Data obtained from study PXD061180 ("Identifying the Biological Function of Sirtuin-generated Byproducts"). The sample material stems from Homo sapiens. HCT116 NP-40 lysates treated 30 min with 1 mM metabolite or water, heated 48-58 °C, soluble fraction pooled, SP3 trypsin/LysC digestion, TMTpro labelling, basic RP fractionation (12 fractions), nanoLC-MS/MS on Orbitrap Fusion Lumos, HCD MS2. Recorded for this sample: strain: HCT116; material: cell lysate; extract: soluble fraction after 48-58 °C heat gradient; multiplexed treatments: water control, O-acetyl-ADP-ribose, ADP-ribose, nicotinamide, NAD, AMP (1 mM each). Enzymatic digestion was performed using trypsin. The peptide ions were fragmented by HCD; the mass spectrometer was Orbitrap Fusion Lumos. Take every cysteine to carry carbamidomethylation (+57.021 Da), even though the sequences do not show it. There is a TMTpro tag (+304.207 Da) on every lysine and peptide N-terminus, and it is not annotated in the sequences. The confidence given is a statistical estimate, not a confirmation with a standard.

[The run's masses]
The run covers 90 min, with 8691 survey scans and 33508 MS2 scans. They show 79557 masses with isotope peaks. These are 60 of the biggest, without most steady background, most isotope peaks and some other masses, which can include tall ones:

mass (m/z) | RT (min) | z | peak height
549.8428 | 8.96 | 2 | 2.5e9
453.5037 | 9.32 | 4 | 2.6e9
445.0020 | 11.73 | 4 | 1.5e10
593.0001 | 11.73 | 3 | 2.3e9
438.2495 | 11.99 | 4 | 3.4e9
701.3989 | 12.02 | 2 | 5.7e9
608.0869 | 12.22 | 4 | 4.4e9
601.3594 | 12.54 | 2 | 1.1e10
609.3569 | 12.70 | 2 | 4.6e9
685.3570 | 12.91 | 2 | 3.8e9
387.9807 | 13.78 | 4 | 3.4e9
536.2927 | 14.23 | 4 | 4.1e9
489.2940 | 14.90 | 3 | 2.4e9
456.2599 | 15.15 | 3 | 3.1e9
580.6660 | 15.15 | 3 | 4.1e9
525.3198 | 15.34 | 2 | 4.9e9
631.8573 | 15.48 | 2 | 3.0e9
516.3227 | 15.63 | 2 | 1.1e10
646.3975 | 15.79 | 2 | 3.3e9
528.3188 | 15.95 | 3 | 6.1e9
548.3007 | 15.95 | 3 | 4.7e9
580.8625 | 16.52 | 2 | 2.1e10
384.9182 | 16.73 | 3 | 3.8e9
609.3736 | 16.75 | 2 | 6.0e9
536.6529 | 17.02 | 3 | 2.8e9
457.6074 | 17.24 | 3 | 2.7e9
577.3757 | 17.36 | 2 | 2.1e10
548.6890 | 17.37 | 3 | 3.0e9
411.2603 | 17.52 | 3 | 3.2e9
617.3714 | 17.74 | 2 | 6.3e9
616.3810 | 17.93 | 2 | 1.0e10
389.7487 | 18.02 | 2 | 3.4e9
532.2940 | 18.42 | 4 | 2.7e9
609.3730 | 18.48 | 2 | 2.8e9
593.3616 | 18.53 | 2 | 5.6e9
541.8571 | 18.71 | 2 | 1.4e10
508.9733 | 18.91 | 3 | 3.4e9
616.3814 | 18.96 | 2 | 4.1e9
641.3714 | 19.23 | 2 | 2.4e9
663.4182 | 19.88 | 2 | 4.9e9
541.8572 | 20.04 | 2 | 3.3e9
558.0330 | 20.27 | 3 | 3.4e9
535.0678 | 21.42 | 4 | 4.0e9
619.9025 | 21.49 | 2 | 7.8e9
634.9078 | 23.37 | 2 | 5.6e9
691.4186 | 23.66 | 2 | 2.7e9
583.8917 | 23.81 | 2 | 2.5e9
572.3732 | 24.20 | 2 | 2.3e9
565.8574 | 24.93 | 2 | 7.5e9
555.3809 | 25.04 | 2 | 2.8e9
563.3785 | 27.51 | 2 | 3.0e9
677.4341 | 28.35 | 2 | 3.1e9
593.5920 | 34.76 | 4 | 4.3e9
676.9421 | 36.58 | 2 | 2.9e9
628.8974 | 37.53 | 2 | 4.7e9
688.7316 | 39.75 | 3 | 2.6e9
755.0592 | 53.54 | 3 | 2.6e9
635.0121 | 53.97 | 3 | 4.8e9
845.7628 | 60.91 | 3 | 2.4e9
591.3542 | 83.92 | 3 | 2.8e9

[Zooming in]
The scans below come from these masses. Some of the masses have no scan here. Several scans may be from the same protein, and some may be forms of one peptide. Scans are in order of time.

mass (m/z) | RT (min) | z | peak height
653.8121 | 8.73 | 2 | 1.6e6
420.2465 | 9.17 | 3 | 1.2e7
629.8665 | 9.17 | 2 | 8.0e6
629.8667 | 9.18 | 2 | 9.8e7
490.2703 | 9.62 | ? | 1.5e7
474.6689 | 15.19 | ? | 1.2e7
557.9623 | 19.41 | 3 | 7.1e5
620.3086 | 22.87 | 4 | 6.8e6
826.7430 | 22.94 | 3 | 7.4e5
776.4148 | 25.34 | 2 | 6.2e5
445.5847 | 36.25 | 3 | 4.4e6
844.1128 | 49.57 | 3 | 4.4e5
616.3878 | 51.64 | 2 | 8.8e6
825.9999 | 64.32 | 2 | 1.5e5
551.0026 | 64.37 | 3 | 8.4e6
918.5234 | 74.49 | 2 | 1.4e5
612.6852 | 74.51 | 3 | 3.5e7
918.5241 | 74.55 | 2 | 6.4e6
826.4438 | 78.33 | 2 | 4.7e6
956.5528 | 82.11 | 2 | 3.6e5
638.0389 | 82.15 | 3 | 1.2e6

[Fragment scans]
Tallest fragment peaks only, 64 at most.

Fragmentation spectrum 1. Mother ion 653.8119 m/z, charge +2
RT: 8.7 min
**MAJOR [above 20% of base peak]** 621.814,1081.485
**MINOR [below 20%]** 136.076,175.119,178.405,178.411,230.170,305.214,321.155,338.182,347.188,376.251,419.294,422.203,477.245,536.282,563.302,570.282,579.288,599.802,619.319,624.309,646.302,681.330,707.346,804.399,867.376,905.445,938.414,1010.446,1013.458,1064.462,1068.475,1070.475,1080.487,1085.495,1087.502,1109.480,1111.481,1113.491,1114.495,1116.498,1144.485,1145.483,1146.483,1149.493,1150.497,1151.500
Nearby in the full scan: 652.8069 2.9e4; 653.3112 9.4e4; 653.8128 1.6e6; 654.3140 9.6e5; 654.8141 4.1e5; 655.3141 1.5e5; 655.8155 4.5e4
Annotated peaks:
* 175.12 = y1 +R
* 338.18 = y2 +Y
* 624.31 = y5 +GQT
* 376.25 = b1 +A
* 536.28 = b2 +C
* 321.16 = y2-NH3
* 422.20 = y3-NH3
* 707.35 = y6-CH4SO
* 867.38 = y7-CH4SO
* 619.32 = b3-CH4SO
* 804.40 = b5-CH4SO
* 905.45 = b6-CH4SO
* 1114.50 = b7-H2O
* 621.81 = parent-CH4SO^2
* 136.08 = imm Y
* 305.21 = cleaved tag
Candidate: ACM[Oxidation]GQTYR, probability 80%
Protein: Lanosterol synthase (LSS, P48449), if the peptide is right

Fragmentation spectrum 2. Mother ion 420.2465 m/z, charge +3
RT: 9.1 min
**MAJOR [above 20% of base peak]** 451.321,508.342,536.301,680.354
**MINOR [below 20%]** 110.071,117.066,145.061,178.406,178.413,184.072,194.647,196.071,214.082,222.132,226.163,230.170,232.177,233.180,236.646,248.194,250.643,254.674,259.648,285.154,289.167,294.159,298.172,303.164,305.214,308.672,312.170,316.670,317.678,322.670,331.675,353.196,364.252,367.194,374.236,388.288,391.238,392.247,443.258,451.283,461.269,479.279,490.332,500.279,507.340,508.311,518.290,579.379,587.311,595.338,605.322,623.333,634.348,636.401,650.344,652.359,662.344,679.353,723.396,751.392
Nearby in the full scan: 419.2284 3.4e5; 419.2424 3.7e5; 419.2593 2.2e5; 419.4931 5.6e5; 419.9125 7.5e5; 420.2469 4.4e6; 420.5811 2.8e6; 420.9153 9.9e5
Annotated peaks:
* 451.32 = y1 +K
* 226.16 = y1^2
* 508.34 = y2 +G
* 254.67 = y2^2
* 579.38 = y3 +A
* 636.40 = y4 +G
* 392.25 = b1 +S
* 479.28 = b2 +S
* 536.30 = b3 +G
* 623.33 = b4 +S
* 680.35 = b5 +G
* 751.39 = b6 +A
* 490.33 = y2-H2O
* 461.27 = b2-H2O
* 518.29 = b3-H2O
* 605.32 = b4-H2O
* 662.34 = b5-H2O
* 364.25 = a1
* 451.28 = a2
* 595.34 = a4
* 652.36 = a5
* 723.40 = a6
* 117.07 = internal-SG-CO
* 145.06 = internal-SG
* 305.21 = cleaved tag
Candidate: SSGSGAGK, probability 99%
Protein: Prefoldin subunit 2 (PFDN2, Q9UHV9)

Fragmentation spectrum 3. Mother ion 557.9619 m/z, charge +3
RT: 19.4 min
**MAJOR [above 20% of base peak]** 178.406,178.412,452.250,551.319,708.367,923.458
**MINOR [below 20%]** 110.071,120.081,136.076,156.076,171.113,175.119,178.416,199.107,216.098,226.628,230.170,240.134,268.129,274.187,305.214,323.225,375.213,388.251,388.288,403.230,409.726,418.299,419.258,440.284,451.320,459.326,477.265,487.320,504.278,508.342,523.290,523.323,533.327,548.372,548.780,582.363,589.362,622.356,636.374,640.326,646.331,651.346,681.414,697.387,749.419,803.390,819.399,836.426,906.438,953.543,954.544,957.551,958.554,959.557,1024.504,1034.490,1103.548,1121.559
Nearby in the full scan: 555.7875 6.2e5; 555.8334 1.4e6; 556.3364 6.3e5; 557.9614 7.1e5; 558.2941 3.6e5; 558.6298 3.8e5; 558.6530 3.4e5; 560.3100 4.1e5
Annotated peaks:
* 175.12 = y1 +R
* 274.19 = y2 +V
* 403.23 = y3 +E
* 504.28 = y4 +T
* 651.35 = y5 +F
* 708.37 = y6 +G
* 836.43 = y7 +Q
* 923.46 = y8 +S
* 1024.50 = y9 +T
* 1121.56 = y10 +P
* 452.25 = b1 +M[Oxidation]
* 551.32 = b2 +V
* 749.42 = b4 +PT
* 819.40 = y7-NH3
* 906.44 = y8-NH3
* 1103.55 = y10-H2O
* 487.32 = b2-CH4SO
* 523.32 = a2
* 120.08 = imm F
* 305.21 = cleaved tag
Candidate: M[Oxidation]VPTSQGFTEVR, probability 99%
Protein: Protein Niban 2 (NIBAN2, Q96TA1)

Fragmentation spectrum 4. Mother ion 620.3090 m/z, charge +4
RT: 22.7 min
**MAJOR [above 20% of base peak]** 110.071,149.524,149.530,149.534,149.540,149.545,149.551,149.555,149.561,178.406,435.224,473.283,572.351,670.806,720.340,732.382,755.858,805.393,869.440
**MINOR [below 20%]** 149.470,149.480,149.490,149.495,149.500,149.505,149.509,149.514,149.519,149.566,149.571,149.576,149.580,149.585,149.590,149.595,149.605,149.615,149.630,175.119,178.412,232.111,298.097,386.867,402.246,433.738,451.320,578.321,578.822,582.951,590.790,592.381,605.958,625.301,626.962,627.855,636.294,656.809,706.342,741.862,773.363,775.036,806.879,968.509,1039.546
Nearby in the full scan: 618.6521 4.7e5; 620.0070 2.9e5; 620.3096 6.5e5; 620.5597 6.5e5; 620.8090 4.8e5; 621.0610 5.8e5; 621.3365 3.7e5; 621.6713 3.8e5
Annotated peaks:
* 175.12 = y1 +R
* 402.25 = y4 +GLG
* 473.28 = y5 +A
* 572.35 = y6 +V
* 732.38 = y7 +C
* 869.44 = y8 +H
* 435.22 = y8^2
* 968.51 = y9 +V
* 1039.55 = y10 +A
* 806.88 = y15^2
* 433.74 = b4^2
* 590.79 = b7^2 +PGC
* 670.81 = b8^2 +C
* 720.34 = b9^2 +V
* 755.86 = b10^2 +A
* 805.39 = b11^2 +V
* 582.95 = b12^3 +H
* 636.29 = b13^3 +C
* 298.10 = internal-HC
* 110.07 = imm H
Candidate: FREEPGCCVAVHCVAGLGR, probability 99%
Protein: Protein tyrosine phosphatase type IVA 2 (PTP4A2, Q12974)

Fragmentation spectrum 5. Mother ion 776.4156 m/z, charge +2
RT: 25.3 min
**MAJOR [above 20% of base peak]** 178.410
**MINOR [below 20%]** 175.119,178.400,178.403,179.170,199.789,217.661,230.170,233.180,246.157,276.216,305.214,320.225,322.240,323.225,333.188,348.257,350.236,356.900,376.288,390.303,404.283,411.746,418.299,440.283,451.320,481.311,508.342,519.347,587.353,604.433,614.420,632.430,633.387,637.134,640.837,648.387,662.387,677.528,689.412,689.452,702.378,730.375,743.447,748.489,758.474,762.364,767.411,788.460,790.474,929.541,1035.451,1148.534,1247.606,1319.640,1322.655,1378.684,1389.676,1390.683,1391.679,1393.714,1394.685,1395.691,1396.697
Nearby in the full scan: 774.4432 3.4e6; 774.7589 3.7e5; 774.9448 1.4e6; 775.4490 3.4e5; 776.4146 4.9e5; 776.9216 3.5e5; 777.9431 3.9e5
Annotated peaks: none made
Candidate: no reliable match

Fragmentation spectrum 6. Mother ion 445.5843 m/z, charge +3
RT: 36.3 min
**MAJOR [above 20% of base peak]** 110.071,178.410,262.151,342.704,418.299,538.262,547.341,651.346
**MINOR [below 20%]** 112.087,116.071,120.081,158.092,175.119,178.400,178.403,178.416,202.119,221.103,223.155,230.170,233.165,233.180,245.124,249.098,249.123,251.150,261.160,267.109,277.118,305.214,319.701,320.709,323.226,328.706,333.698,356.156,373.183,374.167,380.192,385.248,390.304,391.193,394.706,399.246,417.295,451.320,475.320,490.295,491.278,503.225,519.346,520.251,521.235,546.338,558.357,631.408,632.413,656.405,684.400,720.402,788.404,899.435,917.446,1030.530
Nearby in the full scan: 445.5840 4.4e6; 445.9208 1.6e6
Annotated peaks:
* 175.12 = y1 +R
* 262.15 = y2 +S
* 391.19 = y3 +E
* 538.26 = y4 +F
* 651.35 = y5 +L
* 788.40 = y6 +H
* 394.71 = y6^2
* 917.45 = y7 +E
* 418.30 = b1 +L
* 547.34 = b2 +E
* 684.40 = b3 +H
* 342.70 = b3^2
* 399.25 = b4^2 +L
* 158.09 = y1-NH3
* 245.12 = y2-NH3
* 373.18 = y3-H2O
* 374.17 = y3-NH3
* 520.25 = y4-H2O
* 521.24 = y4-NH3
* 899.44 = y7-H2O
* 333.70 = b3-H2O^2
* 390.30 = a1
* 519.35 = a2
* 656.41 = a3
* 223.16 = internal-HL-CO
* 233.17 = internal-LF-CO
* 249.10 = internal-EH-H2O
* 249.12 = internal-FE-CO
* 251.15 = internal-HL
* 261.16 = internal-LF
* 267.11 = internal-EH
* 277.12 = internal-FE
* 380.19 = internal-EHL
* 110.07 = imm H
* 112.09 = imm R-NH3
* 120.08 = imm F
* 305.21 = cleaved tag
Candidate: LEHLFESR, probability 99%
Protein: FH1/FH2 domain-containing protein 1 (FHOD1, Q9Y613)

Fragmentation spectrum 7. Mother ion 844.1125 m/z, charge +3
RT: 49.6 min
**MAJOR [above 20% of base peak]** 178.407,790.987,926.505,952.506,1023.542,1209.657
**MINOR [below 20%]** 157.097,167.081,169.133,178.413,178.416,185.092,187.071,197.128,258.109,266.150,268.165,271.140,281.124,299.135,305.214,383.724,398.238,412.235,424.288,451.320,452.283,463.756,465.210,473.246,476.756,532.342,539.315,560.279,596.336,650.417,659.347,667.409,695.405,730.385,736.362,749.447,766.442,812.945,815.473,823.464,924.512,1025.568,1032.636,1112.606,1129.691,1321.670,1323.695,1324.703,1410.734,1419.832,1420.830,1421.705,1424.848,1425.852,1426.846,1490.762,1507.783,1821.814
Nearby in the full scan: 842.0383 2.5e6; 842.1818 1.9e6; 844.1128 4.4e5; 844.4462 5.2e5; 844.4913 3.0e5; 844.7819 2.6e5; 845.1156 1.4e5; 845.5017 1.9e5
Annotated peaks:
* 473.25 = y5
* 560.28 = y6 +S
* 659.35 = y7 +V
* 730.39 = y8 +A
* 926.51 = y10 +PV
* 463.76 = y10^2
* 1025.57 = y11 +V
* 1112.61 = y12 +S
* 1209.66 = y13 +P
* 1323.70 = y14 +N
* 1410.73 = y15 +S
* 1507.78 = y16 +P
* 452.28 = b1 +F
* 539.32 = b2 +S
* 596.34 = b3 +G
* 695.41 = b4 +V
* 766.44 = b5 +A
* 823.46 = b6 +G
* 952.51 = b7 +E
* 1023.54 = b8 +A
* 1321.67 = b11 +PSN
* 1490.76 = y16-NH3
* 424.29 = a1
* 667.41 = a4
* 924.51 = a7
* 157.10 = internal-GV
* 167.08 = internal-PS-H2O
* 169.13 = internal-VP-CO
* 185.09 = internal-PS
* 187.07 = internal-GE
* 197.13 = internal-VP
* 258.11 = internal-AGE
* 268.17 = internal-PVA
* 281.12 = internal-PSN-H2O
* 299.14 = internal-PSN
* 305.21 = cleaved tag
* 1324.70 = y14 isotope
Candidate: FSGVAGEAPSNPSVPVAVSSGPGR, probability 99%
Protein: FH1/FH2 domain-containing protein 1 (FHOD1, Q9Y613)

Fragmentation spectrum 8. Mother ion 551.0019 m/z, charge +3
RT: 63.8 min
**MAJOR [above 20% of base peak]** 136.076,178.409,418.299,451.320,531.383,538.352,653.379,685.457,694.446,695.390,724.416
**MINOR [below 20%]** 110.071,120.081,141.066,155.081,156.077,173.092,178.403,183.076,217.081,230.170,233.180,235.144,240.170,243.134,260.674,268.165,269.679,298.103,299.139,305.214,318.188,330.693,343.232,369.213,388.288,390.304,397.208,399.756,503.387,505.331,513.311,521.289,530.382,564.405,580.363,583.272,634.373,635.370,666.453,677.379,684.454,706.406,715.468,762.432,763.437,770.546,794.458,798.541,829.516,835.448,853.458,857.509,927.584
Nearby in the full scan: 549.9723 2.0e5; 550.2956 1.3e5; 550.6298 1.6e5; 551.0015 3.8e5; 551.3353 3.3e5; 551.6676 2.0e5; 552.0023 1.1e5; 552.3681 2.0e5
Annotated peaks:
* 451.32 = y1 +K
* 538.35 = y2 +S
* 269.68 = y2^2
* 653.38 = y3 +D
* 724.42 = y4 +A
* 853.46 = y5 +E
* 418.30 = b1 +L
* 531.38 = b2 +L
* 685.46 = b4 +PG
* 798.54 = b5 +L
* 927.58 = b6 +E
* 260.67 = y2-H2O^2
* 635.37 = y3-H2O
* 318.19 = y3-H2O^2
* 706.41 = y4-H2O
* 835.45 = y5-H2O
* 390.30 = a1
* 503.39 = a2
* 770.55 = a5
* 155.08 = internal-PG
* 243.13 = internal-LE
* 268.17 = internal-LPG
* 397.21 = internal-PGLE
* 583.27 = internal-PGLEAD
* 305.21 = cleaved tag
Candidate: LLPGLEADSK, probability 99%
Protein: Dynein axonemal assembly factor 5 (DNAAF5, Q86Y56)

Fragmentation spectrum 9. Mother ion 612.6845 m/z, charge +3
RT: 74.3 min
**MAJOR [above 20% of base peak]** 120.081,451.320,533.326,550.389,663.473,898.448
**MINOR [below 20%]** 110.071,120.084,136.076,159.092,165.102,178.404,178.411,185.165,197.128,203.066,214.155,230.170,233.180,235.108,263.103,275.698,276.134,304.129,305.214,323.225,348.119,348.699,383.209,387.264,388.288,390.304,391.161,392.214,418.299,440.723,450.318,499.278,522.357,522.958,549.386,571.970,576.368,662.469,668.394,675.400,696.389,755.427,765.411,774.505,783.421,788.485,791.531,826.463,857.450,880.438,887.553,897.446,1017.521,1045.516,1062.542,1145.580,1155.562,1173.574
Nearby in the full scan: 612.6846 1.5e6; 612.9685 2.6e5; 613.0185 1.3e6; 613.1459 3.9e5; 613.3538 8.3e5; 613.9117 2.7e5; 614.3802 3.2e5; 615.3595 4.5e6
Annotated peaks:
* 451.32 = y1 +K
* 550.39 = y2 +V
* 275.70 = y2^2
* 663.47 = y3 +I
* 791.53 = y4 +Q
* 418.30 = b1 +L
* 533.33 = b2 +D
* 696.39 = b3 +Y
* 783.42 = b4 +S
* 898.45 = b5 +D
* 1045.52 = b6 +F
* 1173.57 = b7 +Q
* 774.51 = y4-NH3
* 765.41 = b4-H2O
* 880.44 = b5-H2O
* 1155.56 = b7-H2O
* 390.30 = a1
* 668.39 = a3
* 755.43 = a4
* 1017.52 = a6
* 1145.58 = a7
* 203.07 = internal-SD
* 235.11 = internal-DF-CO
* 263.10 = internal-DF
* 276.13 = internal-FQ
* 391.16 = internal-DFQ
* 120.08 = imm F
* 136.08 = imm Y
* 305.21 = cleaved tag
Candidate: LDYSDFQIVK, probability 99%
Protein: Acylphosphatase-1 (ACYP1, P07311)

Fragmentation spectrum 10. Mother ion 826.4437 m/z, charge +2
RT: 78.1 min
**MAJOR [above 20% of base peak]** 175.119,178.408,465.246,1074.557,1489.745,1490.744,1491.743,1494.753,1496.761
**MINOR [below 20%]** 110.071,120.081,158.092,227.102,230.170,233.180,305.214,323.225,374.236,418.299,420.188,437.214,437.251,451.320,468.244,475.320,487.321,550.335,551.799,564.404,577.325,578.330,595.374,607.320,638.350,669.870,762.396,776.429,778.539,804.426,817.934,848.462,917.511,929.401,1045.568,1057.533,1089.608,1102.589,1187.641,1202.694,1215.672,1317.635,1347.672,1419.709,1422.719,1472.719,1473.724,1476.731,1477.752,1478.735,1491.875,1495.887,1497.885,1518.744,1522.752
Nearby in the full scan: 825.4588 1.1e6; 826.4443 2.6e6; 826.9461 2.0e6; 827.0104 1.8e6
Annotated peaks:
* 175.12 = y1 +R
* 437.21 = y3 +FD
* 607.32 = y5 +GI
* 848.46 = y7 +IQ
* 1074.56 = y9 +PE
* 1187.64 = y10 +L
* 465.25 = b1 +C
* 578.33 = b2 +L
* 804.43 = b4 +PE
* 917.51 = b5 +I
* 1045.57 = b6 +Q
* 1102.59 = b7 +G
* 1215.67 = b8 +I
* 158.09 = y1-NH3
* 420.19 = y3-NH3
* 1057.53 = y9-NH3
* 437.25 = a1
* 550.34 = a2
* 776.43 = a4
* 817.93 = parent-NH3^2
* 468.24 = internal-PEIQ
* 638.35 = internal-PEIQGI
* 120.08 = imm F
* 305.21 = cleaved tag
Candidate: CLPEIQGIFDR, probability 99%
Protein: Nuclear receptor-binding factor 2 (NRBF2, Q96F24)

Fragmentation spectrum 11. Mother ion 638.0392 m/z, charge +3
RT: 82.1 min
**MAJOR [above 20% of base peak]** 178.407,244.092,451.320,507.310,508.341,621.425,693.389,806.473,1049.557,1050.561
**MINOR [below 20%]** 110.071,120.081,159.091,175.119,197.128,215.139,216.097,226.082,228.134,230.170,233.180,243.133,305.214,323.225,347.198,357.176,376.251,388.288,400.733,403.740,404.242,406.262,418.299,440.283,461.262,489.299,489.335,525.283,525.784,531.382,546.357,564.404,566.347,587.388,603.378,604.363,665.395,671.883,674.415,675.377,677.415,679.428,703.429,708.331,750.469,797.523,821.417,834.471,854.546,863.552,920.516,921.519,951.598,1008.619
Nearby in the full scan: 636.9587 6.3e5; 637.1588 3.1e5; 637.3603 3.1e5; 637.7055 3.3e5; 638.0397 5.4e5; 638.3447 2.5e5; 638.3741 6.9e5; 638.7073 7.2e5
Annotated peaks:
* 451.32 = y1 +K
* 508.34 = y2 +G
* 621.43 = y3 +L
* 750.47 = y4 +E
* 863.55 = y5 +L
* 406.26 = b1 +T
* 507.31 = b2 +T
* 693.39 = b3 +W
* 806.47 = b4 +I
* 920.52 = b5 +N
* 1049.56 = b6 +E
* 489.30 = b2-H2O
* 675.38 = b3-H2O
* 665.40 = a3
* 215.14 = internal-EL-CO
* 216.10 = internal-NE-CO
* 226.08 = internal-NE-H2O
* 228.13 = internal-IN
* 243.13 = internal-EL
* 244.09 = internal-NE
* 357.18 = internal-INE
* 159.09 = imm W
* 305.21 = cleaved tag
Candidate: TTWINELELGK, probability 99%
Protein: Fanconi anemia group J protein (BRIP1, Q9BX63)

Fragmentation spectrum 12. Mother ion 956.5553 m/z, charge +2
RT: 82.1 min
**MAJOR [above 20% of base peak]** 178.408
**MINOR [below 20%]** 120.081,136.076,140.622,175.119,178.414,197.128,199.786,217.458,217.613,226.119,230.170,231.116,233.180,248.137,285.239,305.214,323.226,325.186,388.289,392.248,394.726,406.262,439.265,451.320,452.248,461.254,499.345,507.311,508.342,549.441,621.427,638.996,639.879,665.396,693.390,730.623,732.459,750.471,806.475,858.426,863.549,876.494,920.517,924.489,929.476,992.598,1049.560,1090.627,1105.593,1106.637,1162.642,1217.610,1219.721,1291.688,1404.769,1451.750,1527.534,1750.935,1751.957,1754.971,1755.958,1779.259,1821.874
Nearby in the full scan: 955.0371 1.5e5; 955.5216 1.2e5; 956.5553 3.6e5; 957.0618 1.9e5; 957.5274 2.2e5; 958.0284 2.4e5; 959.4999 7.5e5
The same neutral mass as scan 11, in a different charge state and at about the same time. Shared peaks include scan 11's b4, b5, b6, y1, y2, y3, y4 and y5.
Annotated peaks:
* 451.32 = y1 +K
* 508.34 = y2 +G
* 621.43 = y3 +L
* 750.47 = y4 +E
* 863.55 = y5 +L
* 992.60 = y6 +E
* 1106.64 = y7 +N
* 1219.72 = y8 +I
* 406.26 = b1 +T
* 507.31 = b2 +T
* 693.39 = b3 +W
* 806.48 = b4 +I
* 920.52 = b5 +N
* 1049.56 = b6 +E
* 1162.64 = b7 +L
* 1291.69 = b8 +E
* 1404.77 = b9 +L
* 732.46 = y4-H2O
* 665.40 = a3
* 305.21 = cleaved tag
Candidate: TTWINELELGK, probability 99%
Protein: Fanconi anemia group J protein (BRIP1, Q9BX63)

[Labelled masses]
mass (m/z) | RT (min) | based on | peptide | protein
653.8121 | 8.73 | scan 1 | ACM[Oxidation]GQTYR (uncertain) | LSS, if the peptide is right
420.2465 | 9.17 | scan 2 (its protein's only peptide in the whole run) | SSGSGAGK | PFDN2 (rests on one peptide)
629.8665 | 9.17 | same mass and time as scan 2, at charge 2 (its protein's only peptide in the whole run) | SSGSGAGK | PFDN2 (rests on one peptide)
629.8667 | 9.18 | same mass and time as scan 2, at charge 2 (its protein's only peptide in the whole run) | SSGSGAGK | PFDN2 (rests on one peptide)
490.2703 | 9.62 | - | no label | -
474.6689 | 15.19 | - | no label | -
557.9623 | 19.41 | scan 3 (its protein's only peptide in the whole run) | M[Oxidation]VPTSQGFTEVR | NIBAN2 (rests on one peptide)
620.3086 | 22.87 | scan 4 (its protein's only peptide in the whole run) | FREEPGCCVAVHCVAGLGR | PTP4A2 (rests on one peptide)
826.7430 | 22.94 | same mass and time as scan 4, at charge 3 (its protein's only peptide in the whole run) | FREEPGCCVAVHCVAGLGR | PTP4A2 (rests on one peptide)
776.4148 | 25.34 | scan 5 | no label | -
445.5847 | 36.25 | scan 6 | LEHLFESR | FHOD1
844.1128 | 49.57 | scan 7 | FSGVAGEAPSNPSVPVAVSSGPGR | FHOD1
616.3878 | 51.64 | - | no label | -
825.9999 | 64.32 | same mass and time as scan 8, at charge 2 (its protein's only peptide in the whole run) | LLPGLEADSK | DNAAF5 (rests on one peptide)
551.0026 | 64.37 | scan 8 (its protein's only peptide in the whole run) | LLPGLEADSK | DNAAF5 (rests on one peptide)
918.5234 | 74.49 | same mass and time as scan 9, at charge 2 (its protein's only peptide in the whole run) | LDYSDFQIVK | ACYP1 (rests on one peptide)
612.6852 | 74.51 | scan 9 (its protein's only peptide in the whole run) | LDYSDFQIVK | ACYP1 (rests on one peptide)
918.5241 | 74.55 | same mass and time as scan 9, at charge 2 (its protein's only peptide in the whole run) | LDYSDFQIVK | ACYP1 (rests on one peptide)
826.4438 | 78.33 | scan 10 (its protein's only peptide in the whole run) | CLPEIQGIFDR | NRBF2 (rests on one peptide)
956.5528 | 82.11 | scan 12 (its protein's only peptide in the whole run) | TTWINELELGK | BRIP1 (rests on one peptide)
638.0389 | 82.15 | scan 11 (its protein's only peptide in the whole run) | TTWINELELGK | BRIP1 (rests on one peptide)

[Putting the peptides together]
- Scans 6 and 7: 2 peptides of FH1/FH2 domain-containing protein 1 (FHOD1, Q9Y613). These scans cover residues 667-674 and 1021-1044 of its 1164 residues.